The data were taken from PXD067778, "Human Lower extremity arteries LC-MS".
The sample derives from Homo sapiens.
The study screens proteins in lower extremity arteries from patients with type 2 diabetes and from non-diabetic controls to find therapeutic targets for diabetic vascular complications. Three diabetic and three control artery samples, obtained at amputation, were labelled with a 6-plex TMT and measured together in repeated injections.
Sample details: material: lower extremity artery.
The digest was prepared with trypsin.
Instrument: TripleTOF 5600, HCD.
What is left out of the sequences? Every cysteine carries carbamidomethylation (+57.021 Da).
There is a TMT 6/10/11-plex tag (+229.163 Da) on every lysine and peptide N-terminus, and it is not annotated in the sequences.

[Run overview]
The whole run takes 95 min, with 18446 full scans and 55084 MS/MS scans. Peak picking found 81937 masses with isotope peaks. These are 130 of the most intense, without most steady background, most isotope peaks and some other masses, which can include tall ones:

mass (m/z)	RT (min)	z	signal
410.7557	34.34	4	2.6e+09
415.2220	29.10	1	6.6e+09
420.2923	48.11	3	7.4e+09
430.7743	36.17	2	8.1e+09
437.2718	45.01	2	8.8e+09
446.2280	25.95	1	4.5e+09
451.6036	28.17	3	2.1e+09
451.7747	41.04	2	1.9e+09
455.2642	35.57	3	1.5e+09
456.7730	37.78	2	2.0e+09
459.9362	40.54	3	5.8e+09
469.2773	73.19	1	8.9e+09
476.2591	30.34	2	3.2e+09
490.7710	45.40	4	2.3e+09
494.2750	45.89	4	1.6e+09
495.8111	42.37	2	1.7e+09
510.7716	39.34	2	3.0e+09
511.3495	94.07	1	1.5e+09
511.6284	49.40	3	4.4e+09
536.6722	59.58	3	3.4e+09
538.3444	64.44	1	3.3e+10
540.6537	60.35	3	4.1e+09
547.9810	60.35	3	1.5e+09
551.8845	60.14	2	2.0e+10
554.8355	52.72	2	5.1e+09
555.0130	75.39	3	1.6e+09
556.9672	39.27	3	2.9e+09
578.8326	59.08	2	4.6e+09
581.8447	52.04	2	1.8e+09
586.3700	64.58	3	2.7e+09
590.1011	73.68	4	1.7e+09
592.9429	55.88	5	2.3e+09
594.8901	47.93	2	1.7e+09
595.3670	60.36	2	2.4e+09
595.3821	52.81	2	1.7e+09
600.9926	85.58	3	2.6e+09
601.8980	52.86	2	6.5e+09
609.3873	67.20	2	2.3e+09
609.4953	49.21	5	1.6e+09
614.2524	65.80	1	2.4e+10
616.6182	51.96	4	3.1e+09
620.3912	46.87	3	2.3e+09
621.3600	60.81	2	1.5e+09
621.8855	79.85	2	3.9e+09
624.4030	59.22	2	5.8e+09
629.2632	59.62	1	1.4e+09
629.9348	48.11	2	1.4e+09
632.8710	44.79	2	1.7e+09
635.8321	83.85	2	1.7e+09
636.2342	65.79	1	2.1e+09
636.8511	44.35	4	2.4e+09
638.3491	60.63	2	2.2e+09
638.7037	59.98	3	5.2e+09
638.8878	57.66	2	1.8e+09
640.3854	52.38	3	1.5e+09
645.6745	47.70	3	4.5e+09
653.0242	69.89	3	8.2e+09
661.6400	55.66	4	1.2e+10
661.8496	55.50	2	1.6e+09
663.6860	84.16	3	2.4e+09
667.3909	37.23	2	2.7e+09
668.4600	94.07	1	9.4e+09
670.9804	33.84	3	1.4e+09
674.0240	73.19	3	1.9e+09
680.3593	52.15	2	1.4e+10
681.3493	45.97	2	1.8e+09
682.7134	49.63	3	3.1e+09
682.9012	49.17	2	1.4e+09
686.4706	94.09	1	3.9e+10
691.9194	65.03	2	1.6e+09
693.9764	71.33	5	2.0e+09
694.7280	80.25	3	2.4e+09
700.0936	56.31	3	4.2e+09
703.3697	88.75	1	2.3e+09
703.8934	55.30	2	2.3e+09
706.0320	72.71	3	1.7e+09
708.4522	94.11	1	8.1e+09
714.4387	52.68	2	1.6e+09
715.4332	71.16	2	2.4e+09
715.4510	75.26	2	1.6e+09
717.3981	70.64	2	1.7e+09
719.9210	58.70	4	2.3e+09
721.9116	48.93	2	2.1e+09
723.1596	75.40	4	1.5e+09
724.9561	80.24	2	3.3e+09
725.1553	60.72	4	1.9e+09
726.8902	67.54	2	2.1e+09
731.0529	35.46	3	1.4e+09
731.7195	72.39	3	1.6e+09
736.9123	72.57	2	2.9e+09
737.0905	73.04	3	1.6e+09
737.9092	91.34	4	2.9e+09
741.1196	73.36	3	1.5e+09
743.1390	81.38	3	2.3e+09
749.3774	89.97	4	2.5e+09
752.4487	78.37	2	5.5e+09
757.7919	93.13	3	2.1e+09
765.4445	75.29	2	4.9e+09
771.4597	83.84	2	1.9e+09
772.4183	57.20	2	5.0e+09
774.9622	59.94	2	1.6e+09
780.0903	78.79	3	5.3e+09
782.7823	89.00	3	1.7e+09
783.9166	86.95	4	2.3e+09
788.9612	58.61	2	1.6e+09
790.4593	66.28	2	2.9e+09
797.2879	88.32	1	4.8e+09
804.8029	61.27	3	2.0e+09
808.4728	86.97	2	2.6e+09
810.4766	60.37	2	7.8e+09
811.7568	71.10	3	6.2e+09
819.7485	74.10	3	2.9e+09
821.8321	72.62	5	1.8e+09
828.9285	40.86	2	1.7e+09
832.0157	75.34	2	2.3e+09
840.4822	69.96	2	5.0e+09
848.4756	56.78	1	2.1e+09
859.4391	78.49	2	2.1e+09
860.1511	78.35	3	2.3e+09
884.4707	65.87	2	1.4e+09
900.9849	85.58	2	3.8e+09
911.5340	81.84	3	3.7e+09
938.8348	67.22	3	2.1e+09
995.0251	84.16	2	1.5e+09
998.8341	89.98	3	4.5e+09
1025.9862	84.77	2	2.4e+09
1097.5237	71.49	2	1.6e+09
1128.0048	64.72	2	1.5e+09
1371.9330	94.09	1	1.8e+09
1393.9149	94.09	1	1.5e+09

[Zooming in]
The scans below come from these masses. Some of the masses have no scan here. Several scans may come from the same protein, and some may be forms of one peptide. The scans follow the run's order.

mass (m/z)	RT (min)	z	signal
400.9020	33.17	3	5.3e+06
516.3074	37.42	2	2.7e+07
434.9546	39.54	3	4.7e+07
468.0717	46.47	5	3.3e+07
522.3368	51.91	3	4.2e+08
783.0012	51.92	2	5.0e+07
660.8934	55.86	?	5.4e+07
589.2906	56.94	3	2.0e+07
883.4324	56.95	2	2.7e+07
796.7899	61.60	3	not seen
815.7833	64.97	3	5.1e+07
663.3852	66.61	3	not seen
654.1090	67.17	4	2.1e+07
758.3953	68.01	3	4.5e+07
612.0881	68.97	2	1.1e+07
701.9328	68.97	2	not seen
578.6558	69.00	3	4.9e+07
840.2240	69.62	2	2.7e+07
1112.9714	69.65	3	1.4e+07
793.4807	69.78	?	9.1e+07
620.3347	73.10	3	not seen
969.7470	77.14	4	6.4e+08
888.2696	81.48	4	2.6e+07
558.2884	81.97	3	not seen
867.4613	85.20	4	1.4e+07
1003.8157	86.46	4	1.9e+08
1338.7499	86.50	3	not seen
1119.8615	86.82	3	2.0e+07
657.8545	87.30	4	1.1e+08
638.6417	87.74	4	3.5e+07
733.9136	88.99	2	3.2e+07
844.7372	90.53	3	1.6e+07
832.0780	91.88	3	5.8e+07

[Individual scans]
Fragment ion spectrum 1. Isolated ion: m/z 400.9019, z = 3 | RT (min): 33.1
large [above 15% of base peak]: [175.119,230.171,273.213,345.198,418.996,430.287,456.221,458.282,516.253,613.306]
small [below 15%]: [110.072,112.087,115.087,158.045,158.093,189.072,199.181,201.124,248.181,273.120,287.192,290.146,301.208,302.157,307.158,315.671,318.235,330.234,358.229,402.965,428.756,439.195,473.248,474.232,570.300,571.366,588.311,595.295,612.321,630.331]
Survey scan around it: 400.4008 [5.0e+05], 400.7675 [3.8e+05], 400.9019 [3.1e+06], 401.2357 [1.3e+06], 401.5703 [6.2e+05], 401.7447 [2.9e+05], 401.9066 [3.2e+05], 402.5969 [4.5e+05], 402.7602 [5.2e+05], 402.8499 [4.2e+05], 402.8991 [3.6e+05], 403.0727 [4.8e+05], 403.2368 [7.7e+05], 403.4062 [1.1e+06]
Fragment matches: 112.087 imm. R-NH3, 158.093 y(1)-NH3, 175.119 y(1), 230.171 intact tag, 273.120 y(2)-NH3, 290.146 y(2), 307.158 y(5)-NH3 2+, 315.671 y(5) 2+, 345.198 b(1), 428.756 y(7) 2+, 430.287 a(2), 456.221 internal PSRD, 458.282 b(2), 516.253 y(4)-NH3, 571.366 b(3), 612.321 y(5)-H2O, 613.306 y(5)-NH3, 630.331 y(5)
Proposed peptide: DLLPSRDR
Match confidence: 99%
Other possibilities: n/a

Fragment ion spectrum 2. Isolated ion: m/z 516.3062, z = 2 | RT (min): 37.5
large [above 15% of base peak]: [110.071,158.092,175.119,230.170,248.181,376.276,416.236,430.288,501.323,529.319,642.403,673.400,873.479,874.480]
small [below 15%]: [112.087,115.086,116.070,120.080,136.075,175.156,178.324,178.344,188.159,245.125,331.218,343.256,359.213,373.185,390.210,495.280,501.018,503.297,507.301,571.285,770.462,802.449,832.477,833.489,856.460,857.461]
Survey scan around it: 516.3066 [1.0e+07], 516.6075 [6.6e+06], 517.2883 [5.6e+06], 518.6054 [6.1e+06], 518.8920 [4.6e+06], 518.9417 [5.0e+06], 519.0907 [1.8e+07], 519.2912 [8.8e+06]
Fragment matches: 112.087 imm. R-NH3, 158.092 y(1)-NH3, 175.119 y(1), 230.170 intact tag, 245.125 y(2)-NH3, 331.218 a(1), 359.213 b(1), 373.185 y(3)-NH3, 390.210 y(3), 416.236 b(2), 501.323 a(3), 503.297 y(4), 507.301 parent-H2O 2+, 529.319 b(3), 642.403 b(4), 673.400 y(6), 770.462 b(5)
Proposed peptide: EGILQSR
Match confidence: 99%
Other possibilities: n/a

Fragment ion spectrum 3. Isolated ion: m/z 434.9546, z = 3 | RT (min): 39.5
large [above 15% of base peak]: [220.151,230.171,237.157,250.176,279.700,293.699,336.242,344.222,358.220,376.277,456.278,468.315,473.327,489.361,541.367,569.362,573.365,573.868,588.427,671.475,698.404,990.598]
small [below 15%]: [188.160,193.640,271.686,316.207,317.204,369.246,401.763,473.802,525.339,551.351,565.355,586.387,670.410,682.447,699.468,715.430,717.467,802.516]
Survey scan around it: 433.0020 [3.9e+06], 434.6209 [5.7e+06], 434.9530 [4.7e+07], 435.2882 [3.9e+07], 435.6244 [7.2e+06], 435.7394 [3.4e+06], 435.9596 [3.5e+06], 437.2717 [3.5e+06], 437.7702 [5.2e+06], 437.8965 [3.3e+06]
Fragment matches: 230.171 intact tag, 237.157 b(2) 2+, 293.699 b(3) 2+, 317.204 b(1), 358.220 b(4) 2+, 376.277 y(1), 456.278 b(2)-NH3, 489.361 y(2), 569.362 b(3)-NH3, 586.387 b(3), 588.427 y(3), 698.404 b(4)-NH3, 699.468 y(4)-H2O, 715.430 b(4), 717.467 y(4)
Proposed peptide: SRIEVLK
Match confidence: 99%
Other possibilities: n/a

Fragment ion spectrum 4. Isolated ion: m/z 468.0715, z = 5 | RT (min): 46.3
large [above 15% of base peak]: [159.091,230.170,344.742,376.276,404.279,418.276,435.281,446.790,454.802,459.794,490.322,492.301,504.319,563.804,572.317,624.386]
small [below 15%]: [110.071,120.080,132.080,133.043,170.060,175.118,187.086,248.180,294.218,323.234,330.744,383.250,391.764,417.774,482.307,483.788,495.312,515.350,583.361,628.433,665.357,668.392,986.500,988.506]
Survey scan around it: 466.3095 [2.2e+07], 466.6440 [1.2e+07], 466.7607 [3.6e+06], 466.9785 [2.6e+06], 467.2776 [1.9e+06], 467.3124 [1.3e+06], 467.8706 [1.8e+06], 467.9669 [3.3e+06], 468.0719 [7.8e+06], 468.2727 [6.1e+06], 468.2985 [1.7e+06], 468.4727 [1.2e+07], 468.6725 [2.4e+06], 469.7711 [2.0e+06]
Fragment matches: 110.071 imm. H, 120.080 imm. F, 133.043 imm. C(cam), 159.091 imm. W, 230.170 intact tag, 294.218 b(1) 2+, 323.234 y(3) 2+, 344.742 b(2) 2+, 376.276 y(1), 383.250 y(4)-NH3 2+, 391.764 y(4) 2+, 418.276 b(3) 2+, 435.281 y(5) 2+, 459.794 b(4)-H2O 2+, 483.788 y(6)-NH3 2+, 492.301 y(6) 2+, 495.312 b(5)-H2O 2+, 504.319 b(5) 2+, 515.350 y(2)-NH3, 563.804 y(7)-NH3 2+, 572.317 y(7) 2+, 628.433 y(3)-NH3, 665.357 y(8) 2+
Proposed peptide: KTFTAWCNSHLRK
Match confidence: 99%
Other possibilities: n/a

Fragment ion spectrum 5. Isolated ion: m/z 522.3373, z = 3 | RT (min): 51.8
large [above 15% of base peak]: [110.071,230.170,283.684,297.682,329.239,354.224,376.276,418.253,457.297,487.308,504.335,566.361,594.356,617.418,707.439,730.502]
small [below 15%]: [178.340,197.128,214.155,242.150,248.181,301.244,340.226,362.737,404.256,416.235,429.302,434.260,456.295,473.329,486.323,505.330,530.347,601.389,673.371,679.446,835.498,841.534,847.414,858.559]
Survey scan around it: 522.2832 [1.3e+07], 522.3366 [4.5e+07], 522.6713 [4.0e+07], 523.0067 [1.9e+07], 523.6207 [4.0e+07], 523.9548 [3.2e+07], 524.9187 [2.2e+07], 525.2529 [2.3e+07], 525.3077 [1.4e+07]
Fragment matches: 110.071 imm. H, 214.155 internal IQ-CO, 230.170 intact tag, 242.150 internal IQ, 297.682 b(3) 2+, 301.244 a(1), 329.239 b(1), 354.224 b(4) 2+, 376.276 y(1), 418.253 b(5) 2+, 429.302 a(2), 457.297 b(2), 486.323 y(6) 2+, 487.308 y(2)-NH3, 504.335 y(2), 566.361 a(3), 594.356 b(3), 617.418 y(3), 679.446 a(4), 707.439 b(4), 730.502 y(4), 835.498 b(5), 841.534 y(5)-NH3, 858.559 y(5)
Proposed peptide: VQHIQLLQK
Match confidence: 99%
Other possibilities: n/a

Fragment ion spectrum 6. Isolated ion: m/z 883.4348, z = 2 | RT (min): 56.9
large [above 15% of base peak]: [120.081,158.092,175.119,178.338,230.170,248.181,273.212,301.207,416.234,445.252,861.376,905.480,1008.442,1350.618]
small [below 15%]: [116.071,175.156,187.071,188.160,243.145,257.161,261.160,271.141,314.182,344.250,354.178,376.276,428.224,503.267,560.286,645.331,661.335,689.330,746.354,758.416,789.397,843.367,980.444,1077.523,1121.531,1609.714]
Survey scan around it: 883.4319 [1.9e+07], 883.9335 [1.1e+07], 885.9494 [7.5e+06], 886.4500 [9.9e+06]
Fragment matches: 120.081 imm. F, 158.092 y(1)-NH3, 175.119 y(1), 187.071 internal GE, 230.170 intact tag, 257.161 y(2)-NH3, 261.160 internal FL, 271.141 internal GGGV, 273.212 a(1), 301.207 b(1), 314.182 y(3)-NH3, 416.234 b(2), 428.224 y(5)-NH3, 445.252 y(5), 503.267 b(3), 560.286 b(4), 645.331 y(7), 661.335 a(5), 689.330 b(5), 746.354 b(6), 758.416 y(8), 843.367 b(7)-H2O, 861.376 b(7), 905.480 y(9), 1008.442 b(8), 1077.523 y(11), 1121.531 b(9), 1350.618 y(14)
Proposed peptide: ADSGEGDFLAEGGGVR
Match confidence: 99%
Other possibilities: n/a

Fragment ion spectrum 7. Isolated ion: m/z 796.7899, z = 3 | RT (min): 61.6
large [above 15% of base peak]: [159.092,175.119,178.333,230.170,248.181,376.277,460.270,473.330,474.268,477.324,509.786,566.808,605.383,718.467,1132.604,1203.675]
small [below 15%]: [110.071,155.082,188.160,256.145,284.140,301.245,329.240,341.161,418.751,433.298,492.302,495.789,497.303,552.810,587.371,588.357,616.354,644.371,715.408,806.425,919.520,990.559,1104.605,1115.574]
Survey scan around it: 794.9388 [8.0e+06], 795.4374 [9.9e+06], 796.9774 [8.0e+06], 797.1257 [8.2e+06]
Fragment matches: 155.082 internal GP, 159.092 imm. W, 230.170 intact tag, 256.145 internal PW-CO, 284.140 internal PW, 341.161 internal GPW, 376.277 y(1), 474.268 b(6) 2+, 477.324 y(2), 492.302 y(6)-H2O 2+, 497.303 b(2)-NH3, 509.786 b(7) 2+, 566.808 b(8) 2+, 587.371 y(3)-H2O, 588.357 y(3)-NH3, 605.383 y(3), 644.371 b(3)-NH3, 715.408 b(4)-NH3, 718.467 y(4), 1115.574 b(8)-NH3, 1132.604 b(8)
Proposed peptide: RQFASQANVVGPWIQTK
Match confidence: 90%
Other possibilities: n/a

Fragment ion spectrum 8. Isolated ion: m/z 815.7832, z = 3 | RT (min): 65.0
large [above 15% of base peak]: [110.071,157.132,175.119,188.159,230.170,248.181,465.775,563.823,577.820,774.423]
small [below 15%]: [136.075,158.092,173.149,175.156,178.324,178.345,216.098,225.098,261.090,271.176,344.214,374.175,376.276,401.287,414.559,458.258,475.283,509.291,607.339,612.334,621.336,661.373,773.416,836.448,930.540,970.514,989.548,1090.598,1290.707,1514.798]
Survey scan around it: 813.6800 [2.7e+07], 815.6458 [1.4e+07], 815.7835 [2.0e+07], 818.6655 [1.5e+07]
Fragment matches: 110.071 imm. H, 158.092 y(1)-NH3, 175.119 y(1), 216.098 internal TN, 225.098 internal SH, 230.170 intact tag, 261.090 internal ME, 271.176 y(2)-NH3, 344.214 b(1), 374.175 internal IME, 401.287 y(3), 458.258 b(2), 465.775 b(4) 2+, 509.291 b(5) 2+, 577.820 b(6) 2+, 612.334 b(7)-H2O 2+, 621.336 b(7) 2+, 661.373 y(5), 930.540 b(4), 989.548 y(8), 1090.598 y(9), 1290.707 y(11), 1514.798 y(13)
Proposed peptide: NNKDSHSLTTNIMEILR with an M+1 precursor
Match confidence: 99%
Other possibilities: n/a

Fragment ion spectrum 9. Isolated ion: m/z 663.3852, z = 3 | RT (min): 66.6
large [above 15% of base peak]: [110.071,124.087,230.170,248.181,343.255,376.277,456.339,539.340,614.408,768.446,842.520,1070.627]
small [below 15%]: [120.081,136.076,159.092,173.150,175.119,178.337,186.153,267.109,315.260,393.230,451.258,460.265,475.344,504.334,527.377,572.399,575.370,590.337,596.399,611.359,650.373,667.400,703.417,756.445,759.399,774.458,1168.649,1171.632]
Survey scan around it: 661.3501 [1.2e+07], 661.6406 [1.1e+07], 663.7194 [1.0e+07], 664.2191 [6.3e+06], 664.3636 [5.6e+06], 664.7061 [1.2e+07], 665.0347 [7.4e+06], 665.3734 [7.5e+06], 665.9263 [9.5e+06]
Fragment matches: 230.170 intact tag, 315.260 a(1), 343.255 b(1), 376.277 y(1), 504.334 y(2), 539.340 b(3)-NH3, 575.370 y(3), 756.445 b(5)
Proposed peptide: LNVAEVTQSEIAQK
Match confidence: 90%
Other possibilities: n/a

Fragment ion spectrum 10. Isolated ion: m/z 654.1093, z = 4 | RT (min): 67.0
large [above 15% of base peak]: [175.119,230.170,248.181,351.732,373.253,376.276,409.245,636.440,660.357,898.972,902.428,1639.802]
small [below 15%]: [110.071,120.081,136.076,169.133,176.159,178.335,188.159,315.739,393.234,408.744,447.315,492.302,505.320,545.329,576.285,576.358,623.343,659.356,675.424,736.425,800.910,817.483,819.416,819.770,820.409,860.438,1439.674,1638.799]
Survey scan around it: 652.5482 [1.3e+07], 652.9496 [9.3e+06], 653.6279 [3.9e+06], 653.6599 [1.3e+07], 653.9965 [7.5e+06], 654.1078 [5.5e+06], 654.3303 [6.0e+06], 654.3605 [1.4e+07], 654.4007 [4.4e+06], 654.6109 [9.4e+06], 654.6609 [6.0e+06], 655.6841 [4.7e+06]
Fragment matches: 120.081 imm. F, 230.170 intact tag, 351.732 b(2) 2+, 376.276 y(1), 409.245 b(3) 2+, 505.320 y(2), 576.358 y(3), 675.424 y(4), 800.910 y(12) 2+, 817.483 b(3), 898.972 y(14) 2+
Proposed peptide: KDDPVTNLNNAFEVAEK with a sodium ion in place of a proton (+21.982 Da); the site is not settled
Match confidence: 40%
Other possibilities: n/a

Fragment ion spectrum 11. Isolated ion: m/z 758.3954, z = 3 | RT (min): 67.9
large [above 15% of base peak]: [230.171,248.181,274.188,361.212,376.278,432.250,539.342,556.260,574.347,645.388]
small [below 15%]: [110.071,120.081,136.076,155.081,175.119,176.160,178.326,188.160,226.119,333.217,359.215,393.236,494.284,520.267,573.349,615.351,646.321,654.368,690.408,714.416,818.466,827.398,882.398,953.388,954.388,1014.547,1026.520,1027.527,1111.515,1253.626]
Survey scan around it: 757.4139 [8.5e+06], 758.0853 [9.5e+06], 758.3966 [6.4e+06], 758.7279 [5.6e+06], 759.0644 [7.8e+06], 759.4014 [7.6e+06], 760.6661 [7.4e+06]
Fragment matches: 136.076 imm. Y, 226.119 internal PGA, 230.171 intact tag, 333.217 a(1), 361.212 b(1), 376.278 y(1), 432.250 b(2), 539.342 y(2), 654.368 y(3), 1111.515 b(8)
Proposed peptide: MAPYQGPDAVPGALDYK with a sodium ion in place of a proton (+21.982 Da); the site is not settled
Match confidence: 40%
Other possibilities: n/a

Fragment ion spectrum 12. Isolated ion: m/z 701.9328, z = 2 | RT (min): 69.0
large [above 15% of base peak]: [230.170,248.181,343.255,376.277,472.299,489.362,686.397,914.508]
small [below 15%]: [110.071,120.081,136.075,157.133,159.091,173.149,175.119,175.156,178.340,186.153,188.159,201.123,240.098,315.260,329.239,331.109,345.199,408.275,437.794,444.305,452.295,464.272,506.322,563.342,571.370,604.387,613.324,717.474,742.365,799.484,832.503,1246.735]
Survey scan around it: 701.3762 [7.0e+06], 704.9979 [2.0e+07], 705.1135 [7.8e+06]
Fragment matches: 230.170 intact tag, 315.260 a(1), 343.255 b(1), 376.277 y(1), 444.305 a(2), 472.299 b(2), 489.362 y(2), 571.370 b(3), 604.387 y(3), 686.397 b(4), 717.474 y(4), 799.484 b(5), 832.503 y(5), 914.508 b(6)
Proposed peptide: LEVDIDIK
Match confidence: 99%
Other possibilities: n/a

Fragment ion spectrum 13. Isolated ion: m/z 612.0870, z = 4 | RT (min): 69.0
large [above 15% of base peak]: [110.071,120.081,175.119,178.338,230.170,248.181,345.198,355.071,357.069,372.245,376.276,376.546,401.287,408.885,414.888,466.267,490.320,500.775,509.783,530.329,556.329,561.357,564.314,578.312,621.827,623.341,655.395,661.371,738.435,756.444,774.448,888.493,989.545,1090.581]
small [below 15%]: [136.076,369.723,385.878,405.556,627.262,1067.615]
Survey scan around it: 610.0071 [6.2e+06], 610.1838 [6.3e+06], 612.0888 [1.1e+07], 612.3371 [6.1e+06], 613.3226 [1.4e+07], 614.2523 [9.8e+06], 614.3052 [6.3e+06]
Fragment matches: 110.071 imm. H, 175.119 y(1), 230.170 intact tag, 345.198 b(1), 385.878 b(6) 3+, 401.287 y(3), 414.888 b(7) 3+, 466.267 b(4) 2+, 500.775 b(5)-H2O 2+, 509.783 b(5) 2+, 530.329 y(4), 578.312 b(6) 2+, 621.827 b(7) 2+, 661.371 y(5), 756.444 y(6)-H2O, 774.448 y(6), 888.493 y(7), 989.545 y(8)
Proposed peptide: N(deam)NKDSHSLTTNIMEILR
Match confidence: 90%
Other possibilities: NN(deam)KDSHSLTTNIMEILR (10%)

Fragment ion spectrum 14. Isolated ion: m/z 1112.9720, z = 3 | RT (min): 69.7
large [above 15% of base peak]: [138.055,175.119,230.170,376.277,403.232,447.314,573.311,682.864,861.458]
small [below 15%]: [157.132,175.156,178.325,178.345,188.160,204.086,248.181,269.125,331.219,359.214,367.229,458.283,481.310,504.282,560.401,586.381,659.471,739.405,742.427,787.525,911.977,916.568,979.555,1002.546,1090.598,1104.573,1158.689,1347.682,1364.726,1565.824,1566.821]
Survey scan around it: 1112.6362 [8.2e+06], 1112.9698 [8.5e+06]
Fragment matches: 230.170 intact tag, 331.219 a(1), 359.214 b(1), 376.277 y(1), 447.314 y(2), 458.283 b(2), 560.401 y(3), 573.311 b(3), 586.381 internal DLK, 659.471 y(4), 787.525 y(5), 916.568 y(6), 1158.689 b(6), 1565.824 b(9), 1566.821 b(9) 13C
Proposed peptide: EVDLKDYEDQQKQLEQVIAK with an M+1 precursor
Match confidence: 95%
Other possibilities: n/a

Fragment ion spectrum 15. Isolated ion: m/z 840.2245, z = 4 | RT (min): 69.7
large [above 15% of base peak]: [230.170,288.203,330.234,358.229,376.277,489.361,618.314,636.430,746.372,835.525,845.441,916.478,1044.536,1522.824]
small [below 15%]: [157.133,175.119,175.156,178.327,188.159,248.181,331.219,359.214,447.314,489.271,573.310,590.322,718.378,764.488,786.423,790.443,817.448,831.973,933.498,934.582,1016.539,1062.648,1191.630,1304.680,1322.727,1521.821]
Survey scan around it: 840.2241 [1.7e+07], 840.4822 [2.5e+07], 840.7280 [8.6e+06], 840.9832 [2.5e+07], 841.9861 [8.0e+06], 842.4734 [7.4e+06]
Fragment matches: 230.170 intact tag, 330.234 y(4) 2+, 331.219 a(1), 359.214 b(1), 376.277 y(1), 447.314 y(2), 573.310 b(3), 933.498 b(17) 3+
Proposed peptide: EVDLKDYEDQQKQLEQVIAK with a sodium ion in place of a proton (+21.982 Da); the site is not settled
Match confidence: 40%
Other possibilities: n/a

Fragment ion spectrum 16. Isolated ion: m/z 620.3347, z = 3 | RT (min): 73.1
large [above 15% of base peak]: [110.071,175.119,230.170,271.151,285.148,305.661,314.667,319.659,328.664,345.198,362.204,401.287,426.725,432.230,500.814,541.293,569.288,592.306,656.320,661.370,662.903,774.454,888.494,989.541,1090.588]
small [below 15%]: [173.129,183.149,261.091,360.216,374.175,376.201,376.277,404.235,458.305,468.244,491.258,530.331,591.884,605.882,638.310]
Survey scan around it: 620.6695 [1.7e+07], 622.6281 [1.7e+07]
Compared with scan 13, the neutral mass is about 586.34 Da lighter. The peaks in common include scan 13's y(1), y(3), y(4), y(5), y(6), y(7) and y(8). Shifted by that mass, divided by the ion's charge: scan 13's b(6) 2+ to 285.148 (b(3) 2+ here), b(7) 2+ to 328.664 (b(4) 2+ here).
Fragment matches: 110.071 imm. H, 175.119 y(1), 230.170 intact tag, 261.091 internal ME, 285.148 b(3) 2+, 319.659 b(4)-H2O 2+, 328.664 b(4) 2+, 345.198 b(1), 374.175 internal IME, 376.201 b(5)-H2O 2+, 401.287 y(3), 404.235 a(2), 426.725 b(6)-H2O 2+, 432.230 b(2), 530.331 y(4), 541.293 a(3), 569.288 b(3), 638.310 b(4)-H2O, 656.320 b(4), 661.370 y(5), 774.454 y(6), 888.494 y(7), 989.541 y(8), 1090.588 y(9)
Proposed peptide: DSHSLTTNIMEILR
Match confidence: 99%
Other possibilities: n/a

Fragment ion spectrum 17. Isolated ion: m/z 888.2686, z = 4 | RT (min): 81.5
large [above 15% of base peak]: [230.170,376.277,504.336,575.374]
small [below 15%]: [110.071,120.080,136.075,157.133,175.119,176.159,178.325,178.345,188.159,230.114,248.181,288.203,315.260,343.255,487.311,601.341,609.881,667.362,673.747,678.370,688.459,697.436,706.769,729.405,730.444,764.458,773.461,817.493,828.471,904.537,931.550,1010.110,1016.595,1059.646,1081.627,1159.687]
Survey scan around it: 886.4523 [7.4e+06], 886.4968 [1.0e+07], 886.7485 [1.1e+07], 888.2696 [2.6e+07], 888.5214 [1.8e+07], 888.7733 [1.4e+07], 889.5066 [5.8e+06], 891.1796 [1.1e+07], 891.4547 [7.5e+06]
Compared with scan 9, this peptide measures about 1561.91 Da heavier. The peaks in common include that scan's b(1), y(1), y(2) and y(3).
Fragment matches: 120.080 imm. F, 230.114 internal TQ, 230.170 intact tag, 315.260 a(1), 343.255 b(1), 376.277 y(1), 487.311 y(2)-NH3, 504.336 y(2), 575.374 y(3), 609.881 b(6) 2+, 673.747 b(11) 3+, 688.459 y(4), 706.769 b(12) 3+, 730.444 b(13) 3+, 773.461 b(14) 3+, 904.537 y(6), 1010.110 b(11) 2+, 1059.646 b(12) 2+, 1159.687 b(14) 2+
Proposed peptide: LFEKLESEKLNVAEVTQSEIAQK
Match confidence: 99%
Other possibilities: n/a

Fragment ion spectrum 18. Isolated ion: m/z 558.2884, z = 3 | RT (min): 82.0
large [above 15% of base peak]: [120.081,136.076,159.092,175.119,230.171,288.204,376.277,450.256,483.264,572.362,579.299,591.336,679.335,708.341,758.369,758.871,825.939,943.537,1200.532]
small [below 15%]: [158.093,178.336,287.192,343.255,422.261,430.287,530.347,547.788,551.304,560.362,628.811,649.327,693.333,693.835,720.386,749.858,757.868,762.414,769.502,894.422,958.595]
Fragment matches: 136.076 imm. Y, 158.093 y(1)-NH3, 159.092 imm. W, 175.119 y(1), 230.171 intact tag, 287.192 b(1), 288.204 y(2), 422.261 a(2), 450.256 b(2), 483.264 y(7) 2+, 547.788 y(8) 2+, 551.304 a(3), 579.299 b(3), 649.327 y(5)-NH3, 693.835 y(10) 2+, 708.341 b(4), 762.414 y(6)-NH3, 894.422 b(5)
Proposed peptide: GYEEWLLNEIR plus a sodium ion in place of a proton (+21.982 Da), site not determined
Match confidence: 90%
Other possibilities: n/a

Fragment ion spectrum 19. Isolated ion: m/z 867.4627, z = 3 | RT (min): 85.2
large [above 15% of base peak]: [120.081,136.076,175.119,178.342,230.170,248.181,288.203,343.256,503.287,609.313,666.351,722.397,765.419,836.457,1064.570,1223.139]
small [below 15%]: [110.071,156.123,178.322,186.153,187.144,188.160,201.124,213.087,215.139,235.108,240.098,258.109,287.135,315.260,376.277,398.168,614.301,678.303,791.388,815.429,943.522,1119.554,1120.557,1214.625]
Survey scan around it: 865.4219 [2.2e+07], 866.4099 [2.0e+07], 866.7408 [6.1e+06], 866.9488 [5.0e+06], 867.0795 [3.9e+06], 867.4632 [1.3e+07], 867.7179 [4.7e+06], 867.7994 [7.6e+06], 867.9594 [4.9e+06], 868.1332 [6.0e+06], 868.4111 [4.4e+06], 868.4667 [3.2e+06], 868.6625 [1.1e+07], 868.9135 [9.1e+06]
Fragment matches: 136.076 imm. Y, 175.119 y(1), 230.170 intact tag, 288.203 y(2), 315.260 a(1), 343.256 b(1), 943.522 y(7), 1120.557 y(16)-H2O 2+
Proposed peptide: LEQAEKGYEEWLLNEIR with a sodium ion in place of a proton (+21.982 Da); the site is not settled
Match confidence: 40%
Other possibilities: n/a

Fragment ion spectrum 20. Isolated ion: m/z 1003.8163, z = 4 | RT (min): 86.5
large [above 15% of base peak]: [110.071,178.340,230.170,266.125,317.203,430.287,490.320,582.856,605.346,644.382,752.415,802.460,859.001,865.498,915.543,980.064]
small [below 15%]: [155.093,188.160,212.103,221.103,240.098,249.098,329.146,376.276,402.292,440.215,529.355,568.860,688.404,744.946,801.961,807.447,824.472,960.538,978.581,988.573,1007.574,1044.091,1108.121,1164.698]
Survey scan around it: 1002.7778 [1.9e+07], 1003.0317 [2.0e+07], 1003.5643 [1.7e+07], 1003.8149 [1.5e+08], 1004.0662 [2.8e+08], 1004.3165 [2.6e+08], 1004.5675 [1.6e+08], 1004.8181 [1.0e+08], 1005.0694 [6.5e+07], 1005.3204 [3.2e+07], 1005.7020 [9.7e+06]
Fragment matches: 110.071 imm. H, 212.103 internal PN, 230.170 intact tag, 266.125 internal QH, 317.203 b(1), 329.146 internal QEA, 376.276 y(1), 402.292 a(2), 430.287 b(2), 440.215 internal PNLD, 490.320 y(2), 529.355 b(3), 582.856 b(6) 2+, 605.346 y(3), 644.382 b(4), 688.404 b(8) 2+, 744.946 b(9) 2+, 752.415 y(4), 802.460 b(10) 2+, 807.447 b(5), 859.001 b(11) 2+, 865.498 y(5), 915.543 b(12) 2+, 978.581 y(6), 980.064 b(13) 2+, 1044.091 b(14) 2+, 1108.121 b(15) 2+, 1164.698 b(6)
Proposed peptide: SIVDYKPNLDLLEQQHQLIQEALIFDNK
Match confidence: 99%
Other possibilities: n/a

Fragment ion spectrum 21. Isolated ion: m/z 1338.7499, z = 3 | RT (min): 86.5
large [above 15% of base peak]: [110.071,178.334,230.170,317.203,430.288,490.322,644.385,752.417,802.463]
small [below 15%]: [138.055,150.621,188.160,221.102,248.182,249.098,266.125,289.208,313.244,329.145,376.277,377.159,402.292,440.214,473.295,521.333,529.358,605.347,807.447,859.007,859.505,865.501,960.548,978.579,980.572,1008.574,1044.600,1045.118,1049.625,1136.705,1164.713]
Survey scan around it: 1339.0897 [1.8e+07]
Fragment matches: 110.071 imm. H, 230.170 intact tag, 266.125 internal QH, 289.208 a(1), 317.203 b(1), 329.145 internal QEA, 376.277 y(1), 402.292 a(2), 430.288 b(2), 440.214 internal PNLD, 473.295 y(2)-NH3, 490.322 y(2), 521.333 internal YK, 529.358 b(3), 605.347 y(3), 644.385 b(4), 752.417 y(4), 802.463 b(10) 2+, 807.447 b(5), 859.007 b(11) 2+, 859.505 b(11) 2+ 13C, 865.501 y(5), 978.579 y(6), 1049.625 y(7), 1164.713 b(6)
Proposed peptide: SIVDYKPNLDLLEQQHQLIQEALIFDNK with an M+2 precursor
Match confidence: 45%
Other possibilities: SIVDYKPNLDLLEQ(deam)QHQLIQEALIFDNK with an M+1 precursor (25%); SIVDYKPNLDLLEQQ(deam)HQLIQEALIFDNK with an M+1 precursor (10%); SIVDYKPNLDLLEQQHQ(deam)LIQEALIFDNK with an M+1 precursor (10%)

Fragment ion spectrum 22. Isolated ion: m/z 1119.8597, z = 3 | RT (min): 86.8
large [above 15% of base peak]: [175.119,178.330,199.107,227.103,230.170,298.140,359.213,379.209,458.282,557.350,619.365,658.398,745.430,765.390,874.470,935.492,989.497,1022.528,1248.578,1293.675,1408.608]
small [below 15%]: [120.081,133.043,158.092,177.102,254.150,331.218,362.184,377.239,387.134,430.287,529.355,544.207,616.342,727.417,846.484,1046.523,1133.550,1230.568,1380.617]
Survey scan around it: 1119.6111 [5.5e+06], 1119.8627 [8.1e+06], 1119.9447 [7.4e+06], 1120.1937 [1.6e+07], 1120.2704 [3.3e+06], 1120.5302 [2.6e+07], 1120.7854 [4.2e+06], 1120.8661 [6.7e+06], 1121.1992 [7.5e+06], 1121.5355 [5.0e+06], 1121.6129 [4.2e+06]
Fragment matches: 120.081 imm. F, 133.043 imm. C(cam), 158.092 y(1)-NH3, 175.119 y(1), 199.107 internal PE-CO, 227.103 internal PE, 230.170 intact tag, 298.140 internal PEA, 331.218 a(1), 359.213 b(1), 362.184 y(3)-NH3, 379.209 y(3), 387.134 internal CPE, 430.287 a(2), 458.282 b(2), 529.355 a(3), 544.207 internal PEAMD, 557.350 b(3), 658.398 b(4), 727.417 b(5)-H2O, 745.430 b(5), 765.390 y(7), 846.484 a(6), 874.470 b(6), 935.492 y(9), 989.497 b(7), 1022.528 y(10), 1046.523 b(8), 1133.550 b(9), 1230.568 b(10)-H2O, 1248.578 b(10), 1293.675 y(13), 1380.617 a(11), 1408.608 b(11)
Proposed peptide: EVVTSEDGSDCPEAMDLGTLSGIGTLDGFR
Match confidence: 99%
Other possibilities: n/a

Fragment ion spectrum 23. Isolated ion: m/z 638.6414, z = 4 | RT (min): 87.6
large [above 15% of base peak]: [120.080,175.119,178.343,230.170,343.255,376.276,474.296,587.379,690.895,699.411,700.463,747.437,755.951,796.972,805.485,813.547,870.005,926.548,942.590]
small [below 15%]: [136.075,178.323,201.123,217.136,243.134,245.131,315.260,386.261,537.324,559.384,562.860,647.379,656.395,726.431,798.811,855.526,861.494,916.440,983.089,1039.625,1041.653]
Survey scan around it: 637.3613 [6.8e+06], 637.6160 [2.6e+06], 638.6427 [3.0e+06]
Fragment matches: 175.119 y(1), 201.123 internal IS, 217.136 internal ML-CO, 230.170 intact tag, 243.134 internal LE, 245.131 internal ML, 315.260 a(1), 343.255 b(1), 474.296 b(2), 537.324 y(12) 3+, 559.384 a(3), 562.860 y(7) 2+, 587.379 b(3), 647.379 y(9)-NH3 2+, 690.895 y(10)-NH3 2+, 699.411 y(10) 2+, 700.463 b(4), 747.437 y(11)-NH3 2+, 755.951 y(11) 2+, 796.972 y(12)-NH3 2+, 805.485 y(12) 2+, 813.547 b(5), 855.526 y(5), 861.494 y(13)-NH3 2+, 870.005 y(13) 2+, 926.548 y(14) 2+, 942.590 b(6), 983.089 y(15) 2+, 1039.625 y(16) 2+, 1041.653 b(7)
Proposed peptide: LMLLLEVISGERLPKPER
Match confidence: 99%
Other possibilities: n/a

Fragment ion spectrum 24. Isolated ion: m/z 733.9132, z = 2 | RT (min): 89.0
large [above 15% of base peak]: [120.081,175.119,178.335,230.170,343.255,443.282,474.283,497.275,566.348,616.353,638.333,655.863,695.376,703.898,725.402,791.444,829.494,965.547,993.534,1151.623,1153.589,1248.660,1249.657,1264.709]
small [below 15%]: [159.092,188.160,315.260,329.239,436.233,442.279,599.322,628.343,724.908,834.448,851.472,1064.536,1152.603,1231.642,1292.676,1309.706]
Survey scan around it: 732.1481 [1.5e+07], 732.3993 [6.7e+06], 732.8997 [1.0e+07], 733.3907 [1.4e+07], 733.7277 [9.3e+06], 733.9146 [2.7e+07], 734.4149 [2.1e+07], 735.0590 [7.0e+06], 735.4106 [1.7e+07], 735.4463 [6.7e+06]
Fragment matches: 159.092 imm. W, 175.119 y(1), 230.170 intact tag, 315.260 a(1), 343.255 b(1), 474.283 y(3), 616.353 b(4), 724.908 parent-H2O 2+, 725.402 parent-NH3 2+, 834.448 y(6)-NH3, 851.472 y(6), 965.547 a(7), 993.534 b(7)
Proposed peptide: LASDLLEWIR plus a sodium ion in place of a proton (+21.982 Da), site not determined
Match confidence: 40%
Other possibilities: n/a

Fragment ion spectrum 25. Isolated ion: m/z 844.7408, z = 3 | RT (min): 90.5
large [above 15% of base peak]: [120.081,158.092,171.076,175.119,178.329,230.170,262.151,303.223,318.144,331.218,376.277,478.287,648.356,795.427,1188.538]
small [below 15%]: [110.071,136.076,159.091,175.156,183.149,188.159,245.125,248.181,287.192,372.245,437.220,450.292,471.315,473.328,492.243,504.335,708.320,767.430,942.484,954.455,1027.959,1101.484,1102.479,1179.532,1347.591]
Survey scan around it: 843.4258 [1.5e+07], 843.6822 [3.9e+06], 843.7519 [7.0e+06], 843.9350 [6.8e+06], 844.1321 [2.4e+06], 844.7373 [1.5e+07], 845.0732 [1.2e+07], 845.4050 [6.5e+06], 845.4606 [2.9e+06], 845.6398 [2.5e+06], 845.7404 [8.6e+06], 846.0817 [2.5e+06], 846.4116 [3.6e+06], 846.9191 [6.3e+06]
Fragment matches: 120.081 imm. F, 158.092 y(1)-NH3, 171.076 internal P(ox)G, 175.119 y(1), 230.170 intact tag, 245.125 y(2)-NH3, 262.151 y(2), 303.223 a(1), 318.144 internal FP(ox)G, 331.218 b(1), 450.292 a(2), 478.287 b(2), 492.243 y(4), 648.356 b(4), 708.320 y(6), 767.430 a(5), 795.427 b(5), 942.484 b(6), 954.455 y(8), 1027.959 y(18) 2+, 1101.484 y(19) 2+
Proposed peptide: TFP(ox)GFFSPMLGEFVSETESR and a sodium ion in place of a proton (+21.982 Da), position not fixed by the fragments
Match confidence: 40%
Other possibilities: n/a

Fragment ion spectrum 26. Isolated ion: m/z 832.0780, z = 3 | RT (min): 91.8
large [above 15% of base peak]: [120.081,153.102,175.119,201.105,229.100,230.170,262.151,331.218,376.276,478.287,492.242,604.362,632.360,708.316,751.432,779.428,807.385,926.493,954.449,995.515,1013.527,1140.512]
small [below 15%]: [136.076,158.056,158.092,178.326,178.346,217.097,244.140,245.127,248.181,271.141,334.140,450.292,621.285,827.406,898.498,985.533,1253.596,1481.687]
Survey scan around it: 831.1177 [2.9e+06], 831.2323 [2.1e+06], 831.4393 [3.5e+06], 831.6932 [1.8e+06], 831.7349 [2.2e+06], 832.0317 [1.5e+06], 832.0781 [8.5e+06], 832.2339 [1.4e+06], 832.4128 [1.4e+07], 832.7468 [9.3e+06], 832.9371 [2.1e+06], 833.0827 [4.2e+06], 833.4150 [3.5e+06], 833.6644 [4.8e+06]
Fragment matches: 120.081 imm. F, 158.092 y(1)-NH3, 175.119 y(1), 201.105 internal PM-CO, 229.100 internal PM, 230.170 intact tag, 244.140 y(2)-H2O, 245.127 y(2)-NH3, 262.151 y(2), 331.218 b(1), 334.140 internal GEF, 450.292 a(2), 478.287 b(2), 492.242 y(4), 604.362 a(4), 621.285 y(5), 632.360 b(4), 708.316 y(6), 751.432 a(5), 779.428 b(5), 807.385 y(7), 898.498 a(6), 926.493 b(6), 954.449 y(8), 985.533 a(7), 995.515 b(7)-H2O, 1013.527 b(7), 1140.512 y(10), 1253.596 y(11), 1481.687 y(13)
Proposed peptide: TFPGFFSPMLGEFVSETESR
Match confidence: 99%
Other possibilities: n/a

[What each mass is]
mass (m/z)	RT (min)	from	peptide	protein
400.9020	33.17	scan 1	DLLPSRDR	FGA
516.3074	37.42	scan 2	EGILQSR	PARVA
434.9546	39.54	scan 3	SRIEVLK	FGA
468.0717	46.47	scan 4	KTFTAWCNSHLRK	ACTN4 (or a close relative)
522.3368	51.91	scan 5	VQHIQLLQK	FGA
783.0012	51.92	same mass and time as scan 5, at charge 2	VQHIQLLQK	FGA
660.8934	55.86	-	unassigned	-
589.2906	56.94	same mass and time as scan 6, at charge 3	ADSGEGDFLAEGGGVR	FGA
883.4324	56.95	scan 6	ADSGEGDFLAEGGGVR	FGA
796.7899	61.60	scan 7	RQFASQANVVGPWIQTK	ACTN4
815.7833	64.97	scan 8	NNKDSHSLTTNIMEILR with an M+1 precursor	FGA
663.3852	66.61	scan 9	LNVAEVTQSEIAQK	PARVA
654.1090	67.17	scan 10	KDDPVTNLNNAFEVAEK with a sodium ion in place of a proton (+21.982 Da) (unlocalised) (only a guess)	ACTN4, if the peptide is right
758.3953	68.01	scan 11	MAPYQGPDAVPGALDYK plus a sodium ion in place of a proton (+21.982 Da), site not determined (only a guess)	ACTN4, if the peptide is right
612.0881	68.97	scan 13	N(deam)NKDSHSLTTNIMEILR (site uncertain)	FGA
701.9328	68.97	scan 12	LEVDIDIK	FGA
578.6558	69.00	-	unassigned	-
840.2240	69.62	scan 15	EVDLKDYEDQQKQLEQVIAK plus a sodium ion in place of a proton (+21.982 Da), site not determined (only a guess)	FGA, if the peptide is right
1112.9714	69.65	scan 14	EVDLKDYEDQQKQLEQVIAK with an M+1 precursor	FGA
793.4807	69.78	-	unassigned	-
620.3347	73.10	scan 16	DSHSLTTNIMEILR	FGA
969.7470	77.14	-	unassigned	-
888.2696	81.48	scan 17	LFEKLESEKLNVAEVTQSEIAQK	PARVA
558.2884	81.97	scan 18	GYEEWLLNEIR with a sodium ion in place of a proton (+21.982 Da) (unlocalised)	ACTN4 (or a close relative)
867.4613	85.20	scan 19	LEQAEKGYEEWLLNEIR with a sodium ion in place of a proton (+21.982 Da); the site is not settled (only a guess)	ACTN4 (or a close relative), if the peptide is right
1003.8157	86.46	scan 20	SIVDYKPNLDLLEQQHQLIQEALIFDNK	ACTN4
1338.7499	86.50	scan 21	SIVDYKPNLDLLEQQHQLIQEALIFDNK with an M+2 precursor (uncertain)	ACTN4
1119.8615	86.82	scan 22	EVVTSEDGSDCPEAMDLGTLSGIGTLDGFR	FGA
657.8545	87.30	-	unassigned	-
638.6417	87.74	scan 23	LMLLLEVISGERLPKPER	ACTN4
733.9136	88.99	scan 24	LASDLLEWIR with a sodium ion in place of a proton (+21.982 Da); the site is not settled (only a guess)	ACTN4 (or a close relative), if the peptide is right
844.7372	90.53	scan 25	TFP(ox)GFFSPMLGEFVSETESR plus a sodium ion in place of a proton (+21.982 Da), site not determined (only a guess)	FGA, if the peptide is right
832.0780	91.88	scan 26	TFPGFFSPMLGEFVSETESR	FGA

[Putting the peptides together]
- Scans 1, 3, 5, 6, 8, 12, 13, 14, 16, 22 and 26: 10 peptides of Fibrinogen alpha chain (FGA, P02671). These scans cover residues 20-35, 98-114, 136-142, 149-157, 169-176, 191-218, 481-510 and 528-547 of its 866 residues. Scans 15 and 25 may belong here too.
- Scans 2, 9 and 17: 3 peptides of Alpha-parvin (PARVA, Q9NVD7). These scans cover residues 132-154 and 222-228 of its 372 residues.
- Scans 4, 7, 18, 20, 21 and 23: 5 peptides of Alpha-actinin-4 (ACTN4, O43707). These scans cover residues 54-66, 84-101, 396-406, 652-668 and 696-723 of its 911 residues. 2 of the peptides could also come from a close relative. Scans 10, 11, 19 and 24 may belong here too.